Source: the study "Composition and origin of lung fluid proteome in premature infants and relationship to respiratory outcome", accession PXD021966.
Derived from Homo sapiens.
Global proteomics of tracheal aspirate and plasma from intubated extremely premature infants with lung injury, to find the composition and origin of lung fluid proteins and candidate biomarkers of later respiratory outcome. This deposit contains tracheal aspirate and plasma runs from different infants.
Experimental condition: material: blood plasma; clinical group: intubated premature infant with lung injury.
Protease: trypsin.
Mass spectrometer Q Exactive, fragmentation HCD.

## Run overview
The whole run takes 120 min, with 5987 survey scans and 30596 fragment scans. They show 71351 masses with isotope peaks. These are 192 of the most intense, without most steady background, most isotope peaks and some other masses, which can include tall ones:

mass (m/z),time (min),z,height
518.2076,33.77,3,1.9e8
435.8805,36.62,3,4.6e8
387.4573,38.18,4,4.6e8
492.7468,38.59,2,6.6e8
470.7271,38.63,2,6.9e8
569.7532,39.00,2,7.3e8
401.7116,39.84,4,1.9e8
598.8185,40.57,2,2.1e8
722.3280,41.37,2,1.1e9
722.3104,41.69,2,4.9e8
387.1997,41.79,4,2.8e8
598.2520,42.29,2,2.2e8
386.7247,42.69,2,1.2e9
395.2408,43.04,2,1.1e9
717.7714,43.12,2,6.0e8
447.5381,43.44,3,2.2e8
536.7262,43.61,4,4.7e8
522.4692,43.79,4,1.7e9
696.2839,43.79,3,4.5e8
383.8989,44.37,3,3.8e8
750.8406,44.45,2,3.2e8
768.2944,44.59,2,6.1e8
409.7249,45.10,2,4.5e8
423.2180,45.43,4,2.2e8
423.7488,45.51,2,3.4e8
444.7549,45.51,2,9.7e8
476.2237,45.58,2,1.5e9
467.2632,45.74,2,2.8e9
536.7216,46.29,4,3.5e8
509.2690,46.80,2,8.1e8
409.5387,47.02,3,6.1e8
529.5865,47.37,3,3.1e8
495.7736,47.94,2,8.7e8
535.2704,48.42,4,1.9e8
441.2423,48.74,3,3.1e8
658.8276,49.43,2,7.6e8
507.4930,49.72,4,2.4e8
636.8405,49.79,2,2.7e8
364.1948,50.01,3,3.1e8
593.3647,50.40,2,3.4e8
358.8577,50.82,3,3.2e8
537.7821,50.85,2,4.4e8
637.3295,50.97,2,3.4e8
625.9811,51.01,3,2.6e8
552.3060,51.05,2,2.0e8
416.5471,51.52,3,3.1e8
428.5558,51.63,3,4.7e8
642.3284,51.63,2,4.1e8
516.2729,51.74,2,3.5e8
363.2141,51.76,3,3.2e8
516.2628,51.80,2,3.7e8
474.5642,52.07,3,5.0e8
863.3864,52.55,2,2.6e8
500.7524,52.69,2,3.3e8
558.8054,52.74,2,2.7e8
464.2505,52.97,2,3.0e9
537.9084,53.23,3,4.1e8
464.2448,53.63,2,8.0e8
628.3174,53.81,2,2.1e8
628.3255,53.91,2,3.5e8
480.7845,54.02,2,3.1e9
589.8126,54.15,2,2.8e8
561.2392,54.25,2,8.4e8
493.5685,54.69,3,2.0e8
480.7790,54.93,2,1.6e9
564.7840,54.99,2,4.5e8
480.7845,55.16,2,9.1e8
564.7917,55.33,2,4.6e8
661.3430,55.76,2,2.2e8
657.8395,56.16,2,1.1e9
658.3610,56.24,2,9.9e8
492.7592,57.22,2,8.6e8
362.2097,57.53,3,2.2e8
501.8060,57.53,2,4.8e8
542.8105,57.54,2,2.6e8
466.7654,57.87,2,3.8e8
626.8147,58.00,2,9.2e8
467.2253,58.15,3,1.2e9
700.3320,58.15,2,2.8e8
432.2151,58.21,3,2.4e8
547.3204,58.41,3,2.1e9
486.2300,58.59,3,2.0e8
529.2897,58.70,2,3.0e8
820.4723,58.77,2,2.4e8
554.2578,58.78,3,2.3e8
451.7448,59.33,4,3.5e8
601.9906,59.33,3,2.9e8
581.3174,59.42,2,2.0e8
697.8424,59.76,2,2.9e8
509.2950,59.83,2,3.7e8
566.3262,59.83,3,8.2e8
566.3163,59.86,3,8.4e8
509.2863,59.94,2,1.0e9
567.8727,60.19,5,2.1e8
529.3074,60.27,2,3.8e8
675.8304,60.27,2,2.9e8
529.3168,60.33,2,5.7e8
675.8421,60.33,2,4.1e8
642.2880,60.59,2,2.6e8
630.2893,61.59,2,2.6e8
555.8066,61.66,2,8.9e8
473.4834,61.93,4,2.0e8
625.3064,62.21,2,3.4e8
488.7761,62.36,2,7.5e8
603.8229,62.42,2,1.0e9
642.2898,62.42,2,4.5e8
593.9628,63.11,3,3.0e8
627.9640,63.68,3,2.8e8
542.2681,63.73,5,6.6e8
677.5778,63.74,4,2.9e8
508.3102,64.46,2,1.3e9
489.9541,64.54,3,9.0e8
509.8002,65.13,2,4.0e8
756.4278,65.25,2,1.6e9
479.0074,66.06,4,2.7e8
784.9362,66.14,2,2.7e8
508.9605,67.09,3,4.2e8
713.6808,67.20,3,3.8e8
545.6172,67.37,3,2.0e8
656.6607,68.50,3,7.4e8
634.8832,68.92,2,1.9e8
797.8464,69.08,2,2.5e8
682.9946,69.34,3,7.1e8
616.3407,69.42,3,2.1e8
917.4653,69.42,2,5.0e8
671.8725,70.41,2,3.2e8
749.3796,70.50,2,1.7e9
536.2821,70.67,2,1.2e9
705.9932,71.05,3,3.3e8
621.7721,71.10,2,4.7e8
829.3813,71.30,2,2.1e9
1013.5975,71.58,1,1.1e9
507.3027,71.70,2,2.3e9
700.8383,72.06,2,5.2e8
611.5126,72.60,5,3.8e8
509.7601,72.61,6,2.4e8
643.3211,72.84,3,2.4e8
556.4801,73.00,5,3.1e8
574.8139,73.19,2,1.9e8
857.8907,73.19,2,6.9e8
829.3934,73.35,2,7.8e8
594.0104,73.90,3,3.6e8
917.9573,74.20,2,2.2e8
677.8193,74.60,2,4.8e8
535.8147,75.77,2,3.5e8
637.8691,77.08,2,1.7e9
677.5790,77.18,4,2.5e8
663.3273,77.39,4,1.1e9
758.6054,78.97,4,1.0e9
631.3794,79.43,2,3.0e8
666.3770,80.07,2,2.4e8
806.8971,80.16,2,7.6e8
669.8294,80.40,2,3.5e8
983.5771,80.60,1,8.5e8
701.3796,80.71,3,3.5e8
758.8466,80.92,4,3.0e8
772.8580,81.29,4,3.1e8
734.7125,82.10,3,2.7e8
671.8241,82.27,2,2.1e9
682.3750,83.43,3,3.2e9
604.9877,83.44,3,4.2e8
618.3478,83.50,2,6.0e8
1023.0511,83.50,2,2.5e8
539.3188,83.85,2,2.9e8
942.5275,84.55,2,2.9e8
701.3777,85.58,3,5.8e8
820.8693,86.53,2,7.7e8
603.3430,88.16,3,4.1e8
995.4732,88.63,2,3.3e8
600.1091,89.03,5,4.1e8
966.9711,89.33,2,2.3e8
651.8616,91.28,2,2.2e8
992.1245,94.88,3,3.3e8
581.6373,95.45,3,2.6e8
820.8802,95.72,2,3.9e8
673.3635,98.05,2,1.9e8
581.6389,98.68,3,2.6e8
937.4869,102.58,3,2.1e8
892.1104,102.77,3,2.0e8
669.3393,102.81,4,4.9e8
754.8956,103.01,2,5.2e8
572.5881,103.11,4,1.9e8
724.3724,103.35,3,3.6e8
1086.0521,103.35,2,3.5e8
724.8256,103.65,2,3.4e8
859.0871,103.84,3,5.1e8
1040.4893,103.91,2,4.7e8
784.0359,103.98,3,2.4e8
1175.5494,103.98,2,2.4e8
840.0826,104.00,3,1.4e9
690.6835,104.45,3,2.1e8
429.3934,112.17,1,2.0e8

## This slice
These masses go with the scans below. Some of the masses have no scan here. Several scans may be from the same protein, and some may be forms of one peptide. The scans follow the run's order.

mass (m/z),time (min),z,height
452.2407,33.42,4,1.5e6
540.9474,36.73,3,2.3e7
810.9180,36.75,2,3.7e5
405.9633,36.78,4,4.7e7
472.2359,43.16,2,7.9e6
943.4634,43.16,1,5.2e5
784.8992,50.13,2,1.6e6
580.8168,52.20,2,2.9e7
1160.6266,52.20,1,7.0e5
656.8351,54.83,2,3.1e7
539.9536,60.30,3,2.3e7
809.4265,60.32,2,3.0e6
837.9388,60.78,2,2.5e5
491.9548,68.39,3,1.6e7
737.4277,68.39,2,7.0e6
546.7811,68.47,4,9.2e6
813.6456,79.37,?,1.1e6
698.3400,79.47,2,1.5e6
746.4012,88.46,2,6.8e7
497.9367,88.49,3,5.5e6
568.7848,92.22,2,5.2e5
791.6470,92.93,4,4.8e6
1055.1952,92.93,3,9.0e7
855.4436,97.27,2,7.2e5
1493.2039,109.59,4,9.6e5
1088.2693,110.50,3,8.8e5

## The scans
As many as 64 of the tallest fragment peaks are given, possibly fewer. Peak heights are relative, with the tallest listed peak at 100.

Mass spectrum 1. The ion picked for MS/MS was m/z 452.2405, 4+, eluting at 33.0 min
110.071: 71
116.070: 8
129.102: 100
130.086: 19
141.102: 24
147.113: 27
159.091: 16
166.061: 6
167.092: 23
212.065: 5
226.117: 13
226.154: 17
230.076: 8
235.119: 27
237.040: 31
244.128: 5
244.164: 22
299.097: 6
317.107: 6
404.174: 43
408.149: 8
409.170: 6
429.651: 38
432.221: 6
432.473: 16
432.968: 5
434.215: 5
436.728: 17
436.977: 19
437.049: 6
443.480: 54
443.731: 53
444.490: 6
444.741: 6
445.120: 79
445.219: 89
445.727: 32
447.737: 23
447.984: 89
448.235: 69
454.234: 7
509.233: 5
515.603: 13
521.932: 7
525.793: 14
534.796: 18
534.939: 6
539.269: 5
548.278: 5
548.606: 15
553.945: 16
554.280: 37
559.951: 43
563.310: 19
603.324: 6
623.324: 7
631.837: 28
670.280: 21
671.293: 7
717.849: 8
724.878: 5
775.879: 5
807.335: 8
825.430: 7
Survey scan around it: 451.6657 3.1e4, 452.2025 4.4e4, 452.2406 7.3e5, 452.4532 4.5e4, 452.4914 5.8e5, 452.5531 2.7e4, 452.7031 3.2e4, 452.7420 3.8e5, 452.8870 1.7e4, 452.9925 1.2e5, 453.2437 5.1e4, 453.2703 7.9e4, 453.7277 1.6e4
Best hit: KDNSVH(cam)WERPQKPK
Reliability: uncertain
Close rivals: KDNSVHWE(cam)RPQKPK - outside chance; KDNSVHWERPQK(cam)PK - outside chance
These differ only in where the modification sits.
Source protein: Alpha-2-macroglobulin (A2M, P01023), if the peptide is right
Matched peaks for the leading candidate:
110.071: 71 (Imm-H)
116.070: 8 (n/a)
129.102: 100 (y1-H2O)
130.086: 19 (y1-NH3)
141.102: 24 (n/a)
147.113: 27 (y1)
159.091: 16 (Imm-W)
166.061: 6 (n/a)
167.092: 23 (n/a)
212.065: 5 (n/a)
226.117: 13 (b2-H2O)
226.154: 17 (y2-H2O)
230.076: 8 (n/a)
235.119: 27 (n/a)
237.040: 31 (n/a)
244.128: 5 (b2)
244.164: 22 (y2)
299.097: 6 (int DNS-H2O)
317.107: 6 (int DNS)
404.174: 43 (n/a)
408.149: 8 (n/a)
409.170: 6 (n/a)
429.651: 38 (n/a)
432.221: 6 (n/a)
432.473: 16 (n/a)
432.968: 5 (n/a)
434.215: 5 (n/a)
436.728: 17 (n/a)
436.977: 19 (n/a)
437.049: 6 (n/a)
443.480: 54 (n/a)
443.731: 53 (n/a)
444.490: 6 (n/a)
444.741: 6 (n/a)
445.120: 79 (n/a)
445.219: 89 (n/a)
445.727: 32 (n/a)
447.737: 23 (parent-H2O++++)
447.984: 89 (parent-NH3++++)
448.235: 69 (parent-NH3++++ isotope)
454.234: 7 (n/a)
509.233: 5 (n/a)
515.603: 13 (n/a)
521.932: 7 (n/a)
525.793: 14 (y8-H2O++)
534.796: 18 (y8++)
534.939: 6 (n/a)
539.269: 5 (n/a)
548.278: 5 (n/a)
548.606: 15 (n/a)
553.945: 16 (b13+++)
554.280: 37 (n/a)
559.951: 43 (y13+++)
563.310: 19 (n/a)
603.324: 6 (n/a)
623.324: 7 (y9-NH3++)
631.837: 28 (y9++)
670.280: 21 (n/a)
671.293: 7 (n/a)
717.849: 8 (b11++)
724.878: 5 (y11++)
775.879: 5 (n/a)
807.335: 8 (n/a)
825.430: 7 (n/a)

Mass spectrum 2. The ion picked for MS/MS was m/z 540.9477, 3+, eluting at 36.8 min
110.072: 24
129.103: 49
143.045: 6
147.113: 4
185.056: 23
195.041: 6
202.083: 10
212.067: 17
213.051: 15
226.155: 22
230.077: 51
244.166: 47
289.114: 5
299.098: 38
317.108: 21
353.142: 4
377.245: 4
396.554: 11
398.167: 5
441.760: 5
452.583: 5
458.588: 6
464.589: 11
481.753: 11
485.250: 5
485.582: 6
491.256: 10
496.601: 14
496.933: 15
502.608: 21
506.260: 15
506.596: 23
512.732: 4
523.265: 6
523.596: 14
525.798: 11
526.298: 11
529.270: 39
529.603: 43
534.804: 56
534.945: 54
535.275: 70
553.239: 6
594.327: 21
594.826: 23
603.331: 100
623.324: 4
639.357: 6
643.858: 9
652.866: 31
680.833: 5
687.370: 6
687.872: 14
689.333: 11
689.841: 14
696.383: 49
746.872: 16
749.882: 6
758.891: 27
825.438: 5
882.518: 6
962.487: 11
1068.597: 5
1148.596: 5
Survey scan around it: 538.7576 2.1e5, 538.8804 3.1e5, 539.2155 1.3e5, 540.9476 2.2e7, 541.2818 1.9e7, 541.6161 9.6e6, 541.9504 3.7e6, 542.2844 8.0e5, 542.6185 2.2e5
Best hit: DNSVHWERPQKPK
Reliability: secure
Close rivals: none in contention
Source protein: Alpha-2-macroglobulin (A2M, P01023)
Matched peaks:
110.072: 24 (Imm-H)
129.103: 49 (y1-H2O)
143.045: 6 (n/a)
147.113: 4 (y1)
185.056: 23 (n/a)
195.041: 6 (n/a)
202.083: 10 (a2)
212.067: 17 (b2-H2O)
213.051: 15 (b2-NH3)
226.155: 22 (y2-H2O)
230.077: 51 (b2)
244.166: 47 (y2)
289.114: 5 (a3)
299.098: 38 (b3-H2O)
317.108: 21 (b3)
353.142: 4 (n/a)
377.245: 4 (y6++)
396.554: 11 (n/a)
398.167: 5 (b4-H2O)
441.760: 5 (y7++)
452.583: 5 (n/a)
458.588: 6 (n/a)
464.589: 11 (y11+++)
481.753: 11 (n/a)
485.250: 5 (n/a)
485.582: 6 (n/a)
491.256: 10 (n/a)
496.601: 14 (n/a)
496.933: 15 (n/a)
502.608: 21 (y12+++)
506.260: 15 (n/a)
506.596: 23 (n/a)
512.732: 4 (b8++)
523.265: 6 (n/a)
523.596: 14 (n/a)
525.798: 11 (y8-H2O++)
526.298: 11 (y8-H2O++ isotope)
529.270: 39 (n/a)
529.603: 43 (n/a)
534.804: 56 (y8++)
534.945: 54 (parent-H2O+++)
535.275: 70 (parent-NH3+++)
553.239: 6 (b5)
594.327: 21 (y9-H2O++)
594.826: 23 (y9-H2O++ isotope)
603.331: 100 (y9++)
623.324: 4 (n/a)
639.357: 6 (n/a)
643.858: 9 (y10-H2O++)
652.866: 31 (y10++)
680.833: 5 (n/a)
687.370: 6 (y11-H2O++)
687.872: 14 (y11-NH3++)
689.333: 11 (b11++)
689.841: 14 (b11++ isotope)
696.383: 49 (y11++)
746.872: 16 (n/a)
749.882: 6 (n/a)
758.891: 27 (n/a)
825.438: 5 (n/a)
882.518: 6 (y7)
962.487: 11 (n/a)
1068.597: 5 (y8)
1148.596: 5 (n/a)

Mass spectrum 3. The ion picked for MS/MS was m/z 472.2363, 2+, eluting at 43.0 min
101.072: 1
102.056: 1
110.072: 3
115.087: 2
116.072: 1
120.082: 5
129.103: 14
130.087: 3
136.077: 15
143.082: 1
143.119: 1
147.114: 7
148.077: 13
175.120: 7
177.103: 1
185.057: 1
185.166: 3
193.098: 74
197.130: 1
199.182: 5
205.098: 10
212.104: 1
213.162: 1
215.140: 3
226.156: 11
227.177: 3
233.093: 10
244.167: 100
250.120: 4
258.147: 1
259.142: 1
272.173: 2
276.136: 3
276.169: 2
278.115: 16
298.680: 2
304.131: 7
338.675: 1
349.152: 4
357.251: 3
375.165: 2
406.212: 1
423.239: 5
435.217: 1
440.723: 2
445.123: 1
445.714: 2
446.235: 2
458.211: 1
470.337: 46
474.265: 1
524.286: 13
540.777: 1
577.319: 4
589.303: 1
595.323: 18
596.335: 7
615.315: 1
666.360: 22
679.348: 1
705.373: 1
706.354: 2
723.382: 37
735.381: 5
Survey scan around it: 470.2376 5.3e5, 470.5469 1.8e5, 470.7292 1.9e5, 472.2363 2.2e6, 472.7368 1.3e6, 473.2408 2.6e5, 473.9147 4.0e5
Best hit: (cam)-YGAATFTR
Reliability: probable
Close rivals: none in contention
Source protein: Alpha-2-macroglobulin (A2M, P01023) (or a close relative)
Matched peaks:
101.072: 1 (n/a)
102.056: 1 (n/a)
110.072: 3 (n/a)
115.087: 2 (int AA-CO)
116.072: 1 (n/a)
120.082: 5 (Imm-F)
129.103: 14 (n/a)
130.087: 3 (n/a)
136.077: 15 (Imm-Y)
143.082: 1 (int AA)
143.119: 1 (n/a)
147.114: 7 (n/a)
148.077: 13 (n/a)
175.120: 7 (y1)
177.103: 1 (n/a)
185.057: 1 (n/a)
185.166: 3 (n/a)
193.098: 74 (a1)
197.130: 1 (n/a)
199.182: 5 (n/a)
205.098: 10 (n/a)
212.104: 1 (n/a)
213.162: 1 (n/a)
215.140: 3 (n/a)
226.156: 11 (n/a)
227.177: 3 (n/a)
233.093: 10 (n/a)
244.167: 100 (n/a)
250.120: 4 (a2)
258.147: 1 (n/a)
259.142: 1 (y2-NH3)
272.173: 2 (n/a)
276.136: 3 (n/a)
276.169: 2 (y2)
278.115: 16 (b2)
298.680: 2 (n/a)
304.131: 7 (n/a)
338.675: 1 (n/a)
349.152: 4 (b3)
357.251: 3 (n/a)
375.165: 2 (n/a)
406.212: 1 (y3-NH3)
423.239: 5 (y3)
435.217: 1 (n/a)
440.723: 2 (n/a)
445.123: 1 (n/a)
445.714: 2 (n/a)
446.235: 2 (n/a)
458.211: 1 (n/a)
470.337: 46 (n/a)
474.265: 1 (n/a)
524.286: 13 (y4)
540.777: 1 (n/a)
577.319: 4 (n/a)
589.303: 1 (n/a)
595.323: 18 (y5)
596.335: 7 (n/a)
615.315: 1 (n/a)
666.360: 22 (y6)
679.348: 1 (n/a)
705.373: 1 (y7-H2O)
706.354: 2 (y7-NH3)
723.382: 37 (y7)
735.381: 5 (n/a)

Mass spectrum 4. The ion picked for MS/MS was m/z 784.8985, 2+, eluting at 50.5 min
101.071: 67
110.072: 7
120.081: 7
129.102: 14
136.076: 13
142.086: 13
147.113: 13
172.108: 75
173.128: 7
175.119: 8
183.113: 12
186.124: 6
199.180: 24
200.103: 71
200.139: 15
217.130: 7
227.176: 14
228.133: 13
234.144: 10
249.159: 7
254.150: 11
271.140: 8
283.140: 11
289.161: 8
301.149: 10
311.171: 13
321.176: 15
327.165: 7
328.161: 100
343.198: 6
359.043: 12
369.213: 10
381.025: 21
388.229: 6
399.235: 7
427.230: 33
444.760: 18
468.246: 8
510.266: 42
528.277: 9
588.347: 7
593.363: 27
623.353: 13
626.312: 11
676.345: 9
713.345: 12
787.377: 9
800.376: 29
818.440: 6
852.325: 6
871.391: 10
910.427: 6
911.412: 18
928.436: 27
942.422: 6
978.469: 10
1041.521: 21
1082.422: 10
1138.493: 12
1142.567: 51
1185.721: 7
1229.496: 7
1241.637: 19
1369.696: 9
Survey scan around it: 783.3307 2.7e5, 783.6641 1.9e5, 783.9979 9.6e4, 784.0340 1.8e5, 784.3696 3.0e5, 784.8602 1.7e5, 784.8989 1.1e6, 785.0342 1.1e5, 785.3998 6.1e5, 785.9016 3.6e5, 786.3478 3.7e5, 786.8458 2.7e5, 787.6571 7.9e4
Best hit: (cam)-AAQVTIQSSGTFSSK
Reliability: favoured
Close rivals: none in contention
Source protein: Alpha-2-macroglobulin (A2M, P01023), if the peptide is right
Matched peaks:
101.071: 67 (a1)
110.072: 7 (n/a)
120.081: 7 (Imm-F)
129.102: 14 (y1-H2O)
136.076: 13 (n/a)
142.086: 13 (n/a)
147.113: 13 (y1)
172.108: 75 (a2)
173.128: 7 (n/a)
175.119: 8 (n/a)
183.113: 12 (n/a)
186.124: 6 (n/a)
199.180: 24 (n/a)
200.103: 71 (b2)
200.139: 15 (int QV-CO)
217.130: 7 (n/a)
227.176: 14 (n/a)
228.133: 13 (int QV)
234.144: 10 (y2)
249.159: 7 (n/a)
254.150: 11 (n/a)
271.140: 8 (n/a)
283.140: 11 (n/a)
289.161: 8 (n/a)
301.149: 10 (n/a)
311.171: 13 (n/a)
321.176: 15 (y3)
327.165: 7 (n/a)
328.161: 100 (b3)
343.198: 6 (int TIQ)
359.043: 12 (n/a)
369.213: 10 (n/a)
381.025: 21 (n/a)
388.229: 6 (n/a)
399.235: 7 (a4)
427.230: 33 (b4)
444.760: 18 (n/a)
468.246: 8 (y4)
510.266: 42 (b5-H2O)
528.277: 9 (b5)
588.347: 7 (n/a)
593.363: 27 (n/a)
623.353: 13 (b6-H2O)
626.312: 11 (y6)
676.345: 9 (y13-H2O++)
713.345: 12 (y7)
787.377: 9 (n/a)
800.376: 29 (y8)
818.440: 6 (n/a)
852.325: 6 (n/a)
871.391: 10 (n/a)
910.427: 6 (y9-H2O)
911.412: 18 (y9-NH3)
928.436: 27 (y9)
942.422: 6 (n/a)
978.469: 10 (n/a)
1041.521: 21 (y10)
1082.422: 10 (n/a)
1138.493: 12 (n/a)
1142.567: 51 (y11)
1185.721: 7 (n/a)
1229.496: 7 (n/a)
1241.637: 19 (y12)
1369.696: 9 (y13)

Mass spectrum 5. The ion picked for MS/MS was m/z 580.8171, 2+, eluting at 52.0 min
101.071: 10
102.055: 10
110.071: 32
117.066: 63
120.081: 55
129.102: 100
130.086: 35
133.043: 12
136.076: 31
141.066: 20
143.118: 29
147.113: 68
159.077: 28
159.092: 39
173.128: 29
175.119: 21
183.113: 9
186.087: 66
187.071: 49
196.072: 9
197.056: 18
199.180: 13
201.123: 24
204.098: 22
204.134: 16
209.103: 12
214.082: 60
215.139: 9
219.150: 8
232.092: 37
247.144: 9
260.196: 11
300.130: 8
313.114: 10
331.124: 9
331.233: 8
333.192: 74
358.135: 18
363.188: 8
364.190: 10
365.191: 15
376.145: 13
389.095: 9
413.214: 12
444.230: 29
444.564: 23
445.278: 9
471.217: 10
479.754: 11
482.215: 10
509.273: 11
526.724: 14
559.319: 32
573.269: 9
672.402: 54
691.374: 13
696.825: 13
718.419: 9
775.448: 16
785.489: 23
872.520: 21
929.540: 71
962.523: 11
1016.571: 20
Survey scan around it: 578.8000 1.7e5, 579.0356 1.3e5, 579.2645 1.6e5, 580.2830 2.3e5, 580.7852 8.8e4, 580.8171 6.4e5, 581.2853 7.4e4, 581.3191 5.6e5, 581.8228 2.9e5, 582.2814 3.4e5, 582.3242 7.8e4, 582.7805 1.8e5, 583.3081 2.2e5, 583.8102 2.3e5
Best hit: (cam)-SSGSLLNNAIK
Reliability: probable
Close rivals: none in contention
Source protein: Alpha-2-macroglobulin (A2M, P01023) (or a close relative)
Matched peaks:
101.071: 10 (n/a)
102.055: 10 (n/a)
110.071: 32 (n/a)
117.066: 63 (a1)
120.081: 55 (n/a)
129.102: 100 (y1-H2O)
130.086: 35 (y1-NH3)
133.043: 12 (n/a)
136.076: 31 (n/a)
141.066: 20 (n/a)
143.118: 29 (n/a)
147.113: 68 (y1)
159.077: 28 (n/a)
159.092: 39 (n/a)
173.128: 29 (n/a)
175.119: 21 (n/a)
183.113: 9 (n/a)
186.087: 66 (n/a)
187.071: 49 (n/a)
196.072: 9 (n/a)
197.056: 18 (n/a)
199.180: 13 (n/a)
201.123: 24 (n/a)
204.098: 22 (a2)
204.134: 16 (n/a)
209.103: 12 (n/a)
214.082: 60 (b2-H2O)
215.139: 9 (n/a)
219.150: 8 (n/a)
232.092: 37 (b2)
247.144: 9 (n/a)
260.196: 11 (y2)
300.130: 8 (int NNA)
313.114: 10 (n/a)
331.124: 9 (n/a)
331.233: 8 (y3)
333.192: 74 (n/a)
358.135: 18 (b4-H2O)
363.188: 8 (n/a)
364.190: 10 (n/a)
365.191: 15 (n/a)
376.145: 13 (b4)
389.095: 9 (n/a)
413.214: 12 (int LNNA)
444.230: 29 (n/a)
444.564: 23 (n/a)
445.278: 9 (y4)
471.217: 10 (b5-H2O)
479.754: 11 (n/a)
482.215: 10 (n/a)
509.273: 11 (n/a)
526.724: 14 (n/a)
559.319: 32 (y5)
573.269: 9 (n/a)
672.402: 54 (y6)
691.374: 13 (n/a)
696.825: 13 (n/a)
718.419: 9 (n/a)
775.448: 16 (n/a)
785.489: 23 (y7)
872.520: 21 (y8)
929.540: 71 (y9)
962.523: 11 (n/a)
1016.571: 20 (y10)

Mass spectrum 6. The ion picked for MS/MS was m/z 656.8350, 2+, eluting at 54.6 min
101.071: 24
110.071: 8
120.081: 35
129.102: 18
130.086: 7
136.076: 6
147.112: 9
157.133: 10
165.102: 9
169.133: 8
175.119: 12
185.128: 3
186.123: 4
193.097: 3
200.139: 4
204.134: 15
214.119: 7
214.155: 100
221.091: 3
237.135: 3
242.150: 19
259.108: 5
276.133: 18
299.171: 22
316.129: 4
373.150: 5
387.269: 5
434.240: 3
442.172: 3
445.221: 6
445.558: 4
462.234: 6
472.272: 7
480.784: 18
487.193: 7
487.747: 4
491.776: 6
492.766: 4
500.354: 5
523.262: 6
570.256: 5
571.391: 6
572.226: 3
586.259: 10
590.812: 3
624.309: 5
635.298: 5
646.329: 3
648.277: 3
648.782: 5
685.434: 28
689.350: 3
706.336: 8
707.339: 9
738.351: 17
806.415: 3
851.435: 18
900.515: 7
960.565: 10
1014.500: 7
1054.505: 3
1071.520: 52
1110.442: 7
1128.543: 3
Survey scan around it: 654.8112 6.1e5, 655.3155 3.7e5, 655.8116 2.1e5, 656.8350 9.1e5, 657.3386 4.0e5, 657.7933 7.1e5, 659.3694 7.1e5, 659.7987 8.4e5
Best hit: (cam)-AIGYLNTGYQR
Reliability: uncertain
Close rivals: none in contention
Source protein: Alpha-2-macroglobulin (A2M, P01023), if the peptide is right
Matched peaks:
101.071: 24 (a1)
110.071: 8 (n/a)
120.081: 35 (n/a)
129.102: 18 (n/a)
130.086: 7 (n/a)
136.076: 6 (Imm-Y)
147.112: 9 (n/a)
157.133: 10 (n/a)
165.102: 9 (n/a)
169.133: 8 (n/a)
175.119: 12 (y1)
185.128: 3 (n/a)
186.123: 4 (n/a)
193.097: 3 (int GY-CO)
200.139: 4 (n/a)
204.134: 15 (n/a)
214.119: 7 (n/a)
214.155: 100 (a2)
221.091: 3 (int GY)
237.135: 3 (n/a)
242.150: 19 (b2)
259.108: 5 (n/a)
276.133: 18 (n/a)
299.171: 22 (b3)
316.129: 4 (n/a)
373.150: 5 (n/a)
387.269: 5 (n/a)
434.240: 3 (a4)
442.172: 3 (n/a)
445.221: 6 (n/a)
445.558: 4 (n/a)
462.234: 6 (b4)
472.272: 7 (n/a)
480.784: 18 (n/a)
487.193: 7 (n/a)
487.747: 4 (n/a)
491.776: 6 (n/a)
492.766: 4 (n/a)
500.354: 5 (n/a)
523.262: 6 (y4)
570.256: 5 (n/a)
571.391: 6 (n/a)
572.226: 3 (n/a)
586.259: 10 (n/a)
590.812: 3 (n/a)
624.309: 5 (y5)
635.298: 5 (n/a)
646.329: 3 (n/a)
648.277: 3 (n/a)
648.782: 5 (n/a)
685.434: 28 (n/a)
689.350: 3 (n/a)
706.336: 8 (n/a)
707.339: 9 (n/a)
738.351: 17 (y6)
806.415: 3 (n/a)
851.435: 18 (y7)
900.515: 7 (n/a)
960.565: 10 (n/a)
1014.500: 7 (y8)
1054.505: 3 (n/a)
1071.520: 52 (y9)
1110.442: 7 (n/a)
1128.543: 3 (n/a)

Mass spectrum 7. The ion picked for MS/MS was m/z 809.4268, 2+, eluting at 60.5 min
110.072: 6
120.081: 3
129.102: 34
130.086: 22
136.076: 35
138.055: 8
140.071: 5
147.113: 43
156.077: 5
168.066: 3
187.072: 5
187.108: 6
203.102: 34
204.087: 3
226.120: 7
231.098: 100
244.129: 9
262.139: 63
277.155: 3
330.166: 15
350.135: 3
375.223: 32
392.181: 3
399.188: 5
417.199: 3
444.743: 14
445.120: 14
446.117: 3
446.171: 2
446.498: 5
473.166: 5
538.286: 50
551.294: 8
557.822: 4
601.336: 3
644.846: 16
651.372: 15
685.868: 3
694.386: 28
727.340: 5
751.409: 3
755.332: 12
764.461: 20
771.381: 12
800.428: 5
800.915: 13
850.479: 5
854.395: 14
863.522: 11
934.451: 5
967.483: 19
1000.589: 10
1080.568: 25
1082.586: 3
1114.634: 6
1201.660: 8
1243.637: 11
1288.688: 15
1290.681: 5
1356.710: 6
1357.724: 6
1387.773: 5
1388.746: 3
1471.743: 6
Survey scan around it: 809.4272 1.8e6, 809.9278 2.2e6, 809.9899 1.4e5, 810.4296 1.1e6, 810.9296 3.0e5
Best hit: TEVSSNHVLIYLDK
Reliability: secure
Close rivals: none in contention
Source protein: Alpha-2-macroglobulin (A2M, P01023)
Matched peaks:
110.072: 6 (Imm-H)
120.081: 3 (n/a)
129.102: 34 (y1-H2O)
130.086: 22 (y1-NH3)
136.076: 35 (Imm-Y)
138.055: 8 (n/a)
140.071: 5 (n/a)
147.113: 43 (y1)
156.077: 5 (n/a)
168.066: 3 (n/a)
187.072: 5 (n/a)
187.108: 6 (int VS)
203.102: 34 (a2)
204.087: 3 (n/a)
226.120: 7 (n/a)
231.098: 100 (b2)
244.129: 9 (y2-H2O)
262.139: 63 (y2)
277.155: 3 (int IY)
330.166: 15 (b3)
350.135: 3 (n/a)
375.223: 32 (y3)
392.181: 3 (int YLD)
399.188: 5 (b4-H2O)
417.199: 3 (b4)
444.743: 14 (n/a)
445.120: 14 (n/a)
446.117: 3 (n/a)
446.171: 2 (n/a)
446.498: 5 (n/a)
473.166: 5 (n/a)
538.286: 50 (y4)
551.294: 8 (n/a)
557.822: 4 (y9++)
601.336: 3 (y10++)
644.846: 16 (y11++)
651.372: 15 (y5)
685.868: 3 (y12-NH3++)
694.386: 28 (y12++)
727.340: 5 (a7)
751.409: 3 (n/a)
755.332: 12 (b7)
764.461: 20 (y6)
771.381: 12 (n/a)
800.428: 5 (parent-H2O++)
800.915: 13 (parent-NH3++)
850.479: 5 (n/a)
854.395: 14 (b8)
863.522: 11 (y7)
934.451: 5 (n/a)
967.483: 19 (b9)
1000.589: 10 (y8)
1080.568: 25 (b10)
1082.586: 3 (n/a)
1114.634: 6 (y9)
1201.660: 8 (y10)
1243.637: 11 (b11)
1288.688: 15 (y11)
1290.681: 5 (n/a)
1356.710: 6 (b12)
1357.724: 6 (b12 isotope)
1387.773: 5 (y12)
1388.746: 3 (n/a)
1471.743: 6 (b13)

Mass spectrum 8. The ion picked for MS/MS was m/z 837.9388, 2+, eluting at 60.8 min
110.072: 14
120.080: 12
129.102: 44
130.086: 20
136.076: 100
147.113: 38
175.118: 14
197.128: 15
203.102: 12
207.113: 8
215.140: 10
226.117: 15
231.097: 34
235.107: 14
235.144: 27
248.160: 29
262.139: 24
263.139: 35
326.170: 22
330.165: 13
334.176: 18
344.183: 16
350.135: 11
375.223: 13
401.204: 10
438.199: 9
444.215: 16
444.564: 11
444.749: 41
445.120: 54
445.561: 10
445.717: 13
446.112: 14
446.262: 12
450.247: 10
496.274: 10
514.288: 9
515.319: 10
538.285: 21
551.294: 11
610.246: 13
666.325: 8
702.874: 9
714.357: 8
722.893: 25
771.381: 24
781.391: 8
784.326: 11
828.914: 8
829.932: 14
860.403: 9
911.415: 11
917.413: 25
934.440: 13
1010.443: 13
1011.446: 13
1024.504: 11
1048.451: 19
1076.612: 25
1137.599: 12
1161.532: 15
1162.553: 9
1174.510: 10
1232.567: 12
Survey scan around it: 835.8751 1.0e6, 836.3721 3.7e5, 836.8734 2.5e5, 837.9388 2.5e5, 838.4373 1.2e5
Against scan 7, this peptide measures about 57.02 Da heavier. Recurring here: scan 7's b2, b3, y1, y2, y3 and y4. Moved by the same mass, divided by the ion's charge: that scan's b8 to 911.415, b9 to 1024.504, b10 to 1137.599, y12++ to 722.893.
Best hit: TEVSSNH(cam)VLIYLDK
Reliability: favoured
Close rivals: none in contention
Source protein: Alpha-2-macroglobulin (A2M, P01023), if the peptide is right
Matched peaks:
110.072: 14 (Imm-H)
120.080: 12 (n/a)
129.102: 44 (y1-H2O)
130.086: 20 (y1-NH3)
136.076: 100 (Imm-Y)
147.113: 38 (y1)
175.118: 14 (n/a)
197.128: 15 (n/a)
203.102: 12 (a2)
207.113: 8 (n/a)
215.140: 10 (n/a)
226.117: 15 (n/a)
231.097: 34 (b2)
235.107: 14 (n/a)
235.144: 27 (n/a)
248.160: 29 (n/a)
262.139: 24 (y2)
263.139: 35 (n/a)
326.170: 22 (n/a)
330.165: 13 (b3)
334.176: 18 (n/a)
344.183: 16 (n/a)
350.135: 11 (n/a)
375.223: 13 (y3)
401.204: 10 (n/a)
438.199: 9 (n/a)
444.215: 16 (n/a)
444.564: 11 (n/a)
444.749: 41 (n/a)
445.120: 54 (n/a)
445.561: 10 (n/a)
445.717: 13 (n/a)
446.112: 14 (n/a)
446.262: 12 (n/a)
450.247: 10 (n/a)
496.274: 10 (n/a)
514.288: 9 (n/a)
515.319: 10 (n/a)
538.285: 21 (y4)
551.294: 11 (n/a)
610.246: 13 (n/a)
666.325: 8 (n/a)
702.874: 9 (n/a)
714.357: 8 (n/a)
722.893: 25 (y12++)
771.381: 24 (n/a)
781.391: 8 (n/a)
784.326: 11 (n/a)
828.914: 8 (n/a)
829.932: 14 (n/a)
860.403: 9 (n/a)
911.415: 11 (b8)
917.413: 25 (n/a)
934.440: 13 (n/a)
1010.443: 13 (n/a)
1011.446: 13 (n/a)
1024.504: 11 (b9)
1048.451: 19 (n/a)
1076.612: 25 (n/a)
1137.599: 12 (b10)
1161.532: 15 (n/a)
1162.553: 9 (n/a)
1174.510: 10 (n/a)
1232.567: 12 (n/a)

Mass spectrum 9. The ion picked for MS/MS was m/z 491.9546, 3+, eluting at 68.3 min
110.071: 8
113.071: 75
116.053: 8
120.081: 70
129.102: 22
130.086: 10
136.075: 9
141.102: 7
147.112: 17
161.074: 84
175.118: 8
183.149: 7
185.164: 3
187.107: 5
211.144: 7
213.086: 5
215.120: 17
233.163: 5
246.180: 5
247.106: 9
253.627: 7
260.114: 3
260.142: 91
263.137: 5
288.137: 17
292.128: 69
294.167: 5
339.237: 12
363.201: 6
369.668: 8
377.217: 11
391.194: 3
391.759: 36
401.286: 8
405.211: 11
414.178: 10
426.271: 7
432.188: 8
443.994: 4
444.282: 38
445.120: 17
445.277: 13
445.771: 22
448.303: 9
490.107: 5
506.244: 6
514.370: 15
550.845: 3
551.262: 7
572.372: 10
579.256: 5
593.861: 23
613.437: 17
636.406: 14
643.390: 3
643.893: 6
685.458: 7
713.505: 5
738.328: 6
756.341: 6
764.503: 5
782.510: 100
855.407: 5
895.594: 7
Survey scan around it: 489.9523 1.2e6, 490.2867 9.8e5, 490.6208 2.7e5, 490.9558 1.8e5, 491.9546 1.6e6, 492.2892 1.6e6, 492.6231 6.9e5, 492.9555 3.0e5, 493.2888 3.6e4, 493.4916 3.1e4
Best hit: (cam)-MVSGFIPLKPTVK
Reliability: probable
Close rivals: M(cam)VSGFIPLKPTVK - outside chance
These differ only in where the modification sits.
Source protein: Alpha-2-macroglobulin (A2M, P01023) (or a close relative)
Matched peaks for the leading candidate:
110.071: 8 (n/a)
113.071: 75 (n/a)
116.053: 8 (n/a)
120.081: 70 (Imm-F)
129.102: 22 (y1-H2O)
130.086: 10 (y1-NH3)
136.075: 9 (n/a)
141.102: 7 (n/a)
147.112: 17 (y1)
161.074: 84 (a1)
175.118: 8 (n/a)
183.149: 7 (int IP-CO)
185.164: 3 (n/a)
187.107: 5 (int VS)
211.144: 7 (int IP)
213.086: 5 (n/a)
215.120: 17 (n/a)
233.163: 5 (n/a)
246.180: 5 (y2)
247.106: 9 (n/a)
253.627: 7 (n/a)
260.114: 3 (n/a)
260.142: 91 (a2)
263.137: 5 (n/a)
288.137: 17 (b2)
292.128: 69 (int SGF)
294.167: 5 (n/a)
339.237: 12 (int PLK)
363.201: 6 (n/a)
369.668: 8 (n/a)
377.217: 11 (n/a)
391.194: 3 (int VSGF)
391.759: 36 (y7++)
401.286: 8 (n/a)
405.211: 11 (int SGFI)
414.178: 10 (b4-H2O)
426.271: 7 (y4-H2O)
432.188: 8 (b4)
443.994: 4 (n/a)
444.282: 38 (y4)
445.120: 17 (n/a)
445.277: 13 (n/a)
445.771: 22 (n/a)
448.303: 9 (y8++)
490.107: 5 (n/a)
506.244: 6 (n/a)
514.370: 15 (n/a)
550.845: 3 (n/a)
551.262: 7 (a5)
572.372: 10 (y5)
579.256: 5 (b5)
593.861: 23 (y11++)
613.437: 17 (n/a)
636.406: 14 (int PLKPTV)
643.390: 3 (y12++)
643.893: 6 (n/a)
685.458: 7 (y6)
713.505: 5 (n/a)
738.328: 6 (n/a)
756.341: 6 (n/a)
764.503: 5 (y7-H2O)
782.510: 100 (y7)
855.407: 5 (n/a)
895.594: 7 (y8)

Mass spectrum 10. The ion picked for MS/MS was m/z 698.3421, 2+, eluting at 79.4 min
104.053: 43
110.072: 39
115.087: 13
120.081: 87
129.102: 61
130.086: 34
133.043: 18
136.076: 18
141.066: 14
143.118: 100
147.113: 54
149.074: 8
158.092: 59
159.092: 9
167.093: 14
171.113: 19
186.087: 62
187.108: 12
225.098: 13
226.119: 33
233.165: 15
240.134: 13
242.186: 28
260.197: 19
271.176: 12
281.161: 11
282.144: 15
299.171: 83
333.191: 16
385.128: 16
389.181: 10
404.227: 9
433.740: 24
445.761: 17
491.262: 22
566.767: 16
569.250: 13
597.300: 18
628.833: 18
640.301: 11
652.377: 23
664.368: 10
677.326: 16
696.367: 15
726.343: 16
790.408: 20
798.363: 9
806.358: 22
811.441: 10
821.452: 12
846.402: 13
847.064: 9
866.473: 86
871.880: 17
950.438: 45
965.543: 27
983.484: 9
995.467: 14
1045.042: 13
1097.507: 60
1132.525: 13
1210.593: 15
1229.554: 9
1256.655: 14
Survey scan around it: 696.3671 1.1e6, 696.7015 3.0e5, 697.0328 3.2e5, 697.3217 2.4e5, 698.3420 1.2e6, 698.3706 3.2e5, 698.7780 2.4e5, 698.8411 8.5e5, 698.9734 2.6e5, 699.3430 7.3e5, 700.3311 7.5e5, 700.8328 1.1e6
Best hit: NALFC(cam)LE(cam)SAWK
Reliability: probable
Close rivals: none in contention
Source protein: Alpha-2-macroglobulin (A2M, P01023)
Matched peaks:
104.053: 43 (n/a)
110.072: 39 (n/a)
115.087: 13 (n/a)
120.081: 87 (Imm-F)
129.102: 61 (y1-H2O)
130.086: 34 (y1-NH3)
133.043: 18 (Imm-C(cam))
136.076: 18 (n/a)
141.066: 14 (n/a)
143.118: 100 (n/a)
147.113: 54 (y1)
149.074: 8 (n/a)
158.092: 59 (a2)
159.092: 9 (Imm-W)
167.093: 14 (n/a)
171.113: 19 (n/a)
186.087: 62 (b2)
187.108: 12 (n/a)
225.098: 13 (n/a)
226.119: 33 (n/a)
233.165: 15 (n/a)
240.134: 13 (n/a)
242.186: 28 (n/a)
260.197: 19 (n/a)
271.176: 12 (a3)
281.161: 11 (b3-H2O)
282.144: 15 (b3-NH3)
299.171: 83 (b3)
333.191: 16 (y2)
385.128: 16 (n/a)
389.181: 10 (n/a)
404.227: 9 (y3)
433.740: 24 (n/a)
445.761: 17 (n/a)
491.262: 22 (y4)
566.767: 16 (n/a)
569.250: 13 (n/a)
597.300: 18 (n/a)
628.833: 18 (n/a)
640.301: 11 (n/a)
652.377: 23 (n/a)
664.368: 10 (n/a)
677.326: 16 (y5)
696.367: 15 (n/a)
726.343: 16 (n/a)
790.408: 20 (y6)
798.363: 9 (n/a)
806.358: 22 (n/a)
811.441: 10 (n/a)
821.452: 12 (n/a)
846.402: 13 (n/a)
847.064: 9 (n/a)
866.473: 86 (n/a)
871.880: 17 (n/a)
950.438: 45 (y7)
965.543: 27 (n/a)
983.484: 9 (n/a)
995.467: 14 (n/a)
1045.042: 13 (n/a)
1097.507: 60 (y8)
1132.525: 13 (n/a)
1210.593: 15 (y9)
1229.554: 9 (n/a)
1256.655: 14 (n/a)

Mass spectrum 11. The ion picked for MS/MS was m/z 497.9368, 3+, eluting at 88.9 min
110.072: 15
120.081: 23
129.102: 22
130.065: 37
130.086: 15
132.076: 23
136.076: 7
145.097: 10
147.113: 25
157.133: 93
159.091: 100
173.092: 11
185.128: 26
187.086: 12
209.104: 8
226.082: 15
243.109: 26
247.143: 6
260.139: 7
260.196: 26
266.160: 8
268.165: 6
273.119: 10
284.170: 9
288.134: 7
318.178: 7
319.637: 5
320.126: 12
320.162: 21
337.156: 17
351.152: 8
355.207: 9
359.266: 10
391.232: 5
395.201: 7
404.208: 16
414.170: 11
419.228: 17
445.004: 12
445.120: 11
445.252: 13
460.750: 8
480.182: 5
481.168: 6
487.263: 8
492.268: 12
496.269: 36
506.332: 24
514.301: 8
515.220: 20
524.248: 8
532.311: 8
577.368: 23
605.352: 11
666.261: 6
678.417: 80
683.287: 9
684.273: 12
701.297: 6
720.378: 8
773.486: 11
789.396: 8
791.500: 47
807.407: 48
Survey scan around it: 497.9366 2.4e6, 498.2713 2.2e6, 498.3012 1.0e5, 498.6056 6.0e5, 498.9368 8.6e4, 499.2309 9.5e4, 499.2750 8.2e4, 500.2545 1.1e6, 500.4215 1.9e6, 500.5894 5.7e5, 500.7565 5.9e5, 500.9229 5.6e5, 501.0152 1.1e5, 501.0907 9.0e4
Best hit: NQGNTWLTAFVLK
Reliability: secure
Close rivals: none in contention
Source protein: Alpha-2-macroglobulin (A2M, P01023) (or a close relative)
Matched peaks:
110.072: 15 (n/a)
120.081: 23 (Imm-F)
129.102: 22 (y1-H2O)
130.065: 37 (n/a)
130.086: 15 (y1-NH3)
132.076: 23 (n/a)
136.076: 7 (n/a)
145.097: 10 (int TA-CO)
147.113: 25 (y1)
157.133: 93 (n/a)
159.091: 100 (Imm-W)
173.092: 11 (int TA)
185.128: 26 (n/a)
187.086: 12 (n/a)
209.104: 8 (n/a)
226.082: 15 (b2-NH3)
243.109: 26 (b2)
247.143: 6 (int FV)
260.139: 7 (int TW-CO)
260.196: 26 (y2)
266.160: 8 (n/a)
268.165: 6 (n/a)
273.119: 10 (int GNT)
284.170: 9 (n/a)
288.134: 7 (int TW)
318.178: 7 (int AFV)
319.637: 5 (n/a)
320.126: 12 (n/a)
320.162: 21 (int TAF)
337.156: 17 (n/a)
351.152: 8 (n/a)
355.207: 9 (n/a)
359.266: 10 (y3)
391.232: 5 (n/a)
395.201: 7 (n/a)
404.208: 16 (n/a)
414.170: 11 (b4)
419.228: 17 (int TAFV)
445.004: 12 (n/a)
445.120: 11 (n/a)
445.252: 13 (n/a)
460.750: 8 (n/a)
480.182: 5 (n/a)
481.168: 6 (n/a)
487.263: 8 (n/a)
492.268: 12 (n/a)
496.269: 36 (n/a)
506.332: 24 (y4)
514.301: 8 (n/a)
515.220: 20 (b5)
524.248: 8 (n/a)
532.311: 8 (n/a)
577.368: 23 (y5)
605.352: 11 (n/a)
666.261: 6 (n/a)
678.417: 80 (y6)
683.287: 9 (b6-H2O)
684.273: 12 (b6-NH3)
701.297: 6 (b6)
720.378: 8 (n/a)
773.486: 11 (y7-H2O)
789.396: 8 (n/a)
791.500: 47 (y7)
807.407: 48 (n/a)

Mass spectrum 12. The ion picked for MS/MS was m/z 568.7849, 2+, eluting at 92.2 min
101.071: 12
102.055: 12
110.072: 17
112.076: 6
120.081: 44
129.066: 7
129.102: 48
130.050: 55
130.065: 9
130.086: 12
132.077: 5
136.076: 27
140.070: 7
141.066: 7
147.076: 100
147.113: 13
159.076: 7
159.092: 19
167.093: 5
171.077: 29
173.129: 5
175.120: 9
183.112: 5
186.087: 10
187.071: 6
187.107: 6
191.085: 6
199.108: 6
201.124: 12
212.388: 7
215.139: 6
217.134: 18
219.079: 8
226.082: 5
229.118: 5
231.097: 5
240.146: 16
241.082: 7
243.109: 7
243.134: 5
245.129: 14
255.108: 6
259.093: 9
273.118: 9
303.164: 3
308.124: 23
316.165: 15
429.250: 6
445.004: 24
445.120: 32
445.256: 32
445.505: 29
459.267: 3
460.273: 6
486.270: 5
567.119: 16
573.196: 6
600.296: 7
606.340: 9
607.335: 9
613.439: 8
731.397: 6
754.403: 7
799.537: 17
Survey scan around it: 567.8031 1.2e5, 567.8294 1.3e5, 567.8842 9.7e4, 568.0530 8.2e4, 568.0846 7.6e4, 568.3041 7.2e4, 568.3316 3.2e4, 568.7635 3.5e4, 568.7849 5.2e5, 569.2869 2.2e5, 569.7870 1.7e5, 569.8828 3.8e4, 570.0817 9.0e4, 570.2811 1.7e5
Best hit: EEFPFALGVQ
Reliability: outside chance
Close rivals: none in contention
Source protein: Alpha-2-macroglobulin (A2M, P01023), if the peptide is right
Matched peaks:
101.071: 12 (Imm-Q)
102.055: 12 (a1)
110.072: 17 (n/a)
112.076: 6 (n/a)
120.081: 44 (Imm-F)
129.066: 7 (y1-H2O)
129.102: 48 (n/a)
130.050: 55 (y1-NH3)
130.065: 9 (n/a)
130.086: 12 (n/a)
132.077: 5 (n/a)
136.076: 27 (n/a)
140.070: 7 (n/a)
141.066: 7 (n/a)
147.076: 100 (y1)
147.113: 13 (n/a)
159.076: 7 (n/a)
159.092: 19 (n/a)
167.093: 5 (n/a)
171.077: 29 (n/a)
173.129: 5 (n/a)
175.120: 9 (n/a)
183.112: 5 (n/a)
186.087: 10 (n/a)
187.071: 6 (n/a)
187.107: 6 (n/a)
191.085: 6 (n/a)
199.108: 6 (n/a)
201.124: 12 (n/a)
212.388: 7 (n/a)
215.139: 6 (n/a)
217.134: 18 (n/a)
219.079: 8 (n/a)
226.082: 5 (n/a)
229.118: 5 (y2-NH3)
231.097: 5 (a2)
240.146: 16 (n/a)
241.082: 7 (b2-H2O)
243.109: 7 (n/a)
243.134: 5 (n/a)
245.129: 14 (n/a)
255.108: 6 (n/a)
259.093: 9 (b2)
273.118: 9 (n/a)
303.164: 3 (y3)
308.124: 23 (n/a)
316.165: 15 (int PFA)
429.250: 6 (int PFAL)
445.004: 24 (n/a)
445.120: 32 (n/a)
445.256: 32 (n/a)
445.505: 29 (n/a)
459.267: 3 (n/a)
460.273: 6 (n/a)
486.270: 5 (int PFALG)
567.119: 16 (n/a)
573.196: 6 (n/a)
600.296: 7 (n/a)
606.340: 9 (n/a)
607.335: 9 (n/a)
613.439: 8 (n/a)
731.397: 6 (y7)
754.403: 7 (n/a)
799.537: 17 (n/a)

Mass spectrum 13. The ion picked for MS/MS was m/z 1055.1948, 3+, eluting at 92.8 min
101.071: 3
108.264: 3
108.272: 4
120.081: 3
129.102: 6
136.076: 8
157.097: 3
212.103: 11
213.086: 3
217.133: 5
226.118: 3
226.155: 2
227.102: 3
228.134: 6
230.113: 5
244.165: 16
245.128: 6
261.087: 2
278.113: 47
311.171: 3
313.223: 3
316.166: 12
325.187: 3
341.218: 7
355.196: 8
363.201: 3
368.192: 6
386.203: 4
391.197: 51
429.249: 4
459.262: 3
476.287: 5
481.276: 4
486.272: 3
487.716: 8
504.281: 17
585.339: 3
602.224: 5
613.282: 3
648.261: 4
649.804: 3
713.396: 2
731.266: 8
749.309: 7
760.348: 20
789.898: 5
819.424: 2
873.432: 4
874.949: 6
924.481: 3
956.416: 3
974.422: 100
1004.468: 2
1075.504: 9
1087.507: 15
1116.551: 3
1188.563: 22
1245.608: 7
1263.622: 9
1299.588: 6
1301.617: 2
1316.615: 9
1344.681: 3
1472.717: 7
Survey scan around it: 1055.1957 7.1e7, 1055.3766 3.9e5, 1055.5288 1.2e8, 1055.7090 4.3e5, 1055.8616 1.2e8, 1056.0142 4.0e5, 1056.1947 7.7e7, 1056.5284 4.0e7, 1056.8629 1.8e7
Best hit: YNILPEKEEFPFALGVQTLPQTC(cam)DEPK
Reliability: secure
Close rivals: none in contention
Source protein: Alpha-2-macroglobulin (A2M, P01023)
Matched peaks:
101.071: 3 (Imm-Q)
108.264: 3 (n/a)
108.272: 4 (n/a)
120.081: 3 (Imm-F)
129.102: 6 (y1-H2O)
136.076: 8 (Imm-Y)
157.097: 3 (int GV)
212.103: 11 (int QT-H2O)
213.086: 3 (n/a)
217.133: 5 (int FP-CO)
226.118: 3 (int PQ)
226.155: 2 (y2-H2O)
227.102: 3 (int PE)
228.134: 6 (int NI)
230.113: 5 (int QT)
244.165: 16 (y2)
245.128: 6 (int FP)
261.087: 2 (b2-NH3)
278.113: 47 (b2)
311.171: 3 (n/a)
313.223: 3 (n/a)
316.166: 12 (int PFA)
325.187: 3 (n/a)
341.218: 7 (int NIL)
355.196: 8 (y3-H2O)
363.201: 3 (a3)
368.192: 6 (n/a)
386.203: 4 (int GVQT)
391.197: 51 (b3)
429.249: 4 (int PFAL)
459.262: 3 (n/a)
476.287: 5 (a4)
481.276: 4 (n/a)
486.272: 3 (b4-H2O)
487.716: 8 (y8++)
504.281: 17 (b4)
585.339: 3 (int PFALGV)
602.224: 5 (int PQTC(cam)D)
613.282: 3 (int PEKEE)
648.261: 4 (y5)
649.804: 3 (y11-H2O++)
713.396: 2 (n/a)
731.266: 8 (int PQTC(cam)DE)
749.309: 7 (y6)
760.348: 20 (int PEKEEF)
789.898: 5 (b13++)
819.424: 2 (n/a)
873.432: 4 (n/a)
874.949: 6 (b15++)
924.481: 3 (b16++)
956.416: 3 (y8-H2O)
974.422: 100 (y8)
1004.468: 2 (n/a)
1075.504: 9 (n/a)
1087.507: 15 (y9)
1116.551: 3 (b9)
1188.563: 22 (y10)
1245.608: 7 (b10-H2O)
1263.622: 9 (b10)
1299.588: 6 (y11-NH3)
1301.617: 2 (n/a)
1316.615: 9 (y11)
1344.681: 3 (n/a)
1472.717: 7 (n/a)

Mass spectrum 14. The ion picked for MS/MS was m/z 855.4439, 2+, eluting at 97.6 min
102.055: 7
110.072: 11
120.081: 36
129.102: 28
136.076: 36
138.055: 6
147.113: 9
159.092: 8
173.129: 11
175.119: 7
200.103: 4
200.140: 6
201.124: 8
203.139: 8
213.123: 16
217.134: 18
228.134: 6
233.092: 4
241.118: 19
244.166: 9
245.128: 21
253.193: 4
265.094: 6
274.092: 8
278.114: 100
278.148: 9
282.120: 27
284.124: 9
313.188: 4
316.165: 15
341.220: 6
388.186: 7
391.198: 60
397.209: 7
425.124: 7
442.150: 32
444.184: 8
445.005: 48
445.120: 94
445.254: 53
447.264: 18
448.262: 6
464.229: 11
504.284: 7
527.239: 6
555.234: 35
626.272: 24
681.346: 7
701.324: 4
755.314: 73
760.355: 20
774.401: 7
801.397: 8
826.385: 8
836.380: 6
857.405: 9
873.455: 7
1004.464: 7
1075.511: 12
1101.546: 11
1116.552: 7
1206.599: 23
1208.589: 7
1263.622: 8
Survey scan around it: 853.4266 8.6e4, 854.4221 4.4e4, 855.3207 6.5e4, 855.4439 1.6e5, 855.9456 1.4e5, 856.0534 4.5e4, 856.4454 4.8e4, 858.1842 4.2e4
Compared with scan 13, this peptide measures about 1453.69 Da lighter. Recurring here: that scan's b2, b3, b4, b9 and b10.
Best hit: YNILPEKEEFPFAL
Reliability: uncertain
Close rivals: none in contention
Source protein: Alpha-2-macroglobulin (A2M, P01023), if the peptide is right
Matched peaks:
102.055: 7 (Imm-E)
110.072: 11 (n/a)
120.081: 36 (Imm-F)
129.102: 28 (n/a)
136.076: 36 (Imm-Y)
138.055: 6 (n/a)
147.113: 9 (n/a)
159.092: 8 (n/a)
173.129: 11 (n/a)
175.119: 7 (n/a)
200.103: 4 (n/a)
200.140: 6 (n/a)
201.124: 8 (n/a)
203.139: 8 (y2)
213.123: 16 (n/a)
217.134: 18 (n/a)
228.134: 6 (n/a)
233.092: 4 (n/a)
241.118: 19 (n/a)
244.166: 9 (n/a)
245.128: 21 (n/a)
253.193: 4 (n/a)
265.094: 6 (n/a)
274.092: 8 (n/a)
278.114: 100 (b2)
278.148: 9 (n/a)
282.120: 27 (n/a)
284.124: 9 (n/a)
313.188: 4 (n/a)
316.165: 15 (int PFA)
341.220: 6 (int NIL)
388.186: 7 (n/a)
391.198: 60 (b3)
397.209: 7 (n/a)
425.124: 7 (n/a)
442.150: 32 (n/a)
444.184: 8 (n/a)
445.005: 48 (n/a)
445.120: 94 (n/a)
445.254: 53 (n/a)
447.264: 18 (y4)
448.262: 6 (n/a)
464.229: 11 (n/a)
504.284: 7 (b4)
527.239: 6 (n/a)
555.234: 35 (n/a)
626.272: 24 (n/a)
681.346: 7 (n/a)
701.324: 4 (n/a)
755.314: 73 (n/a)
760.355: 20 (int PEKEEF)
774.401: 7 (n/a)
801.397: 8 (n/a)
826.385: 8 (n/a)
836.380: 6 (n/a)
857.405: 9 (n/a)
873.455: 7 (n/a)
1004.464: 7 (n/a)
1075.511: 12 (n/a)
1101.546: 11 (n/a)
1116.552: 7 (b9)
1206.599: 23 (y10)
1208.589: 7 (n/a)
1263.622: 8 (b10)

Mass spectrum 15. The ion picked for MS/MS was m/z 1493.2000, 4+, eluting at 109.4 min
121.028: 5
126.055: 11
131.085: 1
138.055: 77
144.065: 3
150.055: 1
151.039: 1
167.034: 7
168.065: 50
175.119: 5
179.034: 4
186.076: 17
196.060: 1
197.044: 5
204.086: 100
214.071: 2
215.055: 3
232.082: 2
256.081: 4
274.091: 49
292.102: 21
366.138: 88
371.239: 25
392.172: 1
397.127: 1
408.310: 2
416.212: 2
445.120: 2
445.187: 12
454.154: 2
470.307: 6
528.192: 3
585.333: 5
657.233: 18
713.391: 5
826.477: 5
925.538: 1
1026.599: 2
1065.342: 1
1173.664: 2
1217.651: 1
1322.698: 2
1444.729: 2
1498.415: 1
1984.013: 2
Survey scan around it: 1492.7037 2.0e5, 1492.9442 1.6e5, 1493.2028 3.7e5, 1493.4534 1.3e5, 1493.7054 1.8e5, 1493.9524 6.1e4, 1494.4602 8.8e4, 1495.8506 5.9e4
Best hit: unassigned

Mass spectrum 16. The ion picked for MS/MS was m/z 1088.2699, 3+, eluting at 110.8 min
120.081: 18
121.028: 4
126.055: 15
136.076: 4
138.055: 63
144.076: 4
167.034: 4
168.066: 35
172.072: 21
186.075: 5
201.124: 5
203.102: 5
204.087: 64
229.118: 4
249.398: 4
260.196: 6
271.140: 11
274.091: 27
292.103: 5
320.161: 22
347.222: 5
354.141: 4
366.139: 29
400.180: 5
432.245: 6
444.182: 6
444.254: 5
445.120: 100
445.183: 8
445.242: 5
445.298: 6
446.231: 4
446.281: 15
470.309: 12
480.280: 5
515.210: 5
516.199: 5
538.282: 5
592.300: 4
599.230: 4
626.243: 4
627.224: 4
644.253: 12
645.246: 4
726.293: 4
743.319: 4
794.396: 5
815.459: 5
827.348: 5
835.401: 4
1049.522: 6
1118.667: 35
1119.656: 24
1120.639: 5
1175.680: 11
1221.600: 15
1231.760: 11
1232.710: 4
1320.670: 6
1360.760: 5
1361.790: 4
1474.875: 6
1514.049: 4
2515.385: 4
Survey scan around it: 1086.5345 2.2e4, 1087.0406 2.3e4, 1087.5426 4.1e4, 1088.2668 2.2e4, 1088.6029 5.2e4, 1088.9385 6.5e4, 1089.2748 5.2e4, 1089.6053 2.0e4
Best hit: (cam)-GGVEDEVTLSAYITIALLEIPLTVTHPVVR
Reliability: outside chance
Close rivals: none in contention
Source protein: Alpha-2-macroglobulin (A2M, P01023), if the peptide is right
Matched peaks:
120.081: 18 (n/a)
121.028: 4 (n/a)
126.055: 15 (n/a)
136.076: 4 (Imm-Y)
138.055: 63 (n/a)
144.076: 4 (a2)
167.034: 4 (n/a)
168.066: 35 (n/a)
172.072: 21 (b2)
186.075: 5 (n/a)
201.124: 5 (n/a)
203.102: 5 (n/a)
204.087: 64 (n/a)
229.118: 4 (n/a)
249.398: 4 (n/a)
260.196: 6 (n/a)
271.140: 11 (b3)
274.091: 27 (n/a)
292.103: 5 (n/a)
320.161: 22 (n/a)
347.222: 5 (n/a)
354.141: 4 (n/a)
366.139: 29 (n/a)
400.180: 5 (b4)
432.245: 6 (n/a)
444.182: 6 (n/a)
444.254: 5 (n/a)
445.120: 100 (n/a)
445.183: 8 (n/a)
445.242: 5 (n/a)
445.298: 6 (n/a)
446.231: 4 (n/a)
446.281: 15 (n/a)
470.309: 12 (y4)
480.280: 5 (n/a)
515.210: 5 (b5)
516.199: 5 (n/a)
538.282: 5 (n/a)
592.300: 4 (n/a)
599.230: 4 (n/a)
626.243: 4 (b6-H2O)
627.224: 4 (n/a)
644.253: 12 (b6)
645.246: 4 (n/a)
726.293: 4 (n/a)
743.319: 4 (b7)
794.396: 5 (n/a)
815.459: 5 (n/a)
827.348: 5 (n/a)
835.401: 4 (n/a)
1049.522: 6 (n/a)
1118.667: 35 (y10)
1119.656: 24 (n/a)
1120.639: 5 (n/a)
1175.680: 11 (n/a)
1221.600: 15 (n/a)
1231.760: 11 (y11)
1232.710: 4 (n/a)
1320.670: 6 (n/a)
1360.760: 5 (n/a)
1361.790: 4 (n/a)
1474.875: 6 (n/a)
1514.049: 4 (n/a)
2515.385: 4 (n/a)

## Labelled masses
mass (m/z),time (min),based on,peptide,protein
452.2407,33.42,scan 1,KDNSVH(cam)WERPQKPK (only a guess),"A2M, if the peptide is right"
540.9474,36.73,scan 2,DNSVHWERPQKPK,A2M
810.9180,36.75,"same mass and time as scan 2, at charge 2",DNSVHWERPQKPK,A2M
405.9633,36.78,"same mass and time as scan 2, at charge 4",DNSVHWERPQKPK,A2M
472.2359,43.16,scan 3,(cam)-YGAATFTR,A2M (or a close relative)
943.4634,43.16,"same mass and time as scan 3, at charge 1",(cam)-YGAATFTR,A2M (or a close relative)
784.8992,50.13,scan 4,(cam)-AAQVTIQSSGTFSSK (uncertain),"A2M, if the peptide is right"
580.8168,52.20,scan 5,(cam)-SSGSLLNNAIK,A2M (or a close relative)
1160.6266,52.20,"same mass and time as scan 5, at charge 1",(cam)-SSGSLLNNAIK,A2M (or a close relative)
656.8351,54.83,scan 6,(cam)-AIGYLNTGYQR (uncertain),"A2M, if the peptide is right"
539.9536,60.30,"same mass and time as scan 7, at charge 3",TEVSSNHVLIYLDK,A2M
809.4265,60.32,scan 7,TEVSSNHVLIYLDK,A2M
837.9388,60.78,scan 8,TEVSSNH(cam)VLIYLDK (uncertain),"A2M, if the peptide is right"
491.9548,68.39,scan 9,(cam)-MVSGFIPLKPTVK (site uncertain),A2M (or a close relative)
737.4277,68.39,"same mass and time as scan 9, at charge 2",(cam)-MVSGFIPLKPTVK (site uncertain),A2M (or a close relative)
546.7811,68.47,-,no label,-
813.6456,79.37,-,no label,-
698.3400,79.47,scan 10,NALFC(cam)LE(cam)SAWK,A2M
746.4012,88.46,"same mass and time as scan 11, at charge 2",NQGNTWLTAFVLK,A2M (or a close relative)
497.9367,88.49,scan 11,NQGNTWLTAFVLK,A2M (or a close relative)
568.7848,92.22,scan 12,EEFPFALGVQ (only a guess),"A2M, if the peptide is right"
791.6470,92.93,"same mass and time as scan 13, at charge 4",YNILPEKEEFPFALGVQTLPQTC(cam)DEPK,A2M
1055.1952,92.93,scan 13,YNILPEKEEFPFALGVQTLPQTC(cam)DEPK,A2M
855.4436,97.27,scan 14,YNILPEKEEFPFAL (uncertain),"A2M, if the peptide is right"
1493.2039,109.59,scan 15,no label,-
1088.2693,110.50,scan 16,(cam)-GGVEDEVTLSAYITIALLEIPLTVTHPVVR (only a guess),"A2M, if the peptide is right"

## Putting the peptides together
- Scans 2, 3, 5, 7, 9, 10, 11 and 13: 8 peptides of Alpha-2-macroglobulin (A2M, P01023). These scans cover residues 1035-1047, 1082-1092, 1123-1133, 1178-1190, 1264-1271, 1330-1356, 1385-1397 and 1408-1421 of its 1474 residues. 4 of the peptides could also come from a close relative. Scans 1, 4, 6, 8, 12, 14 and 16 may belong here too.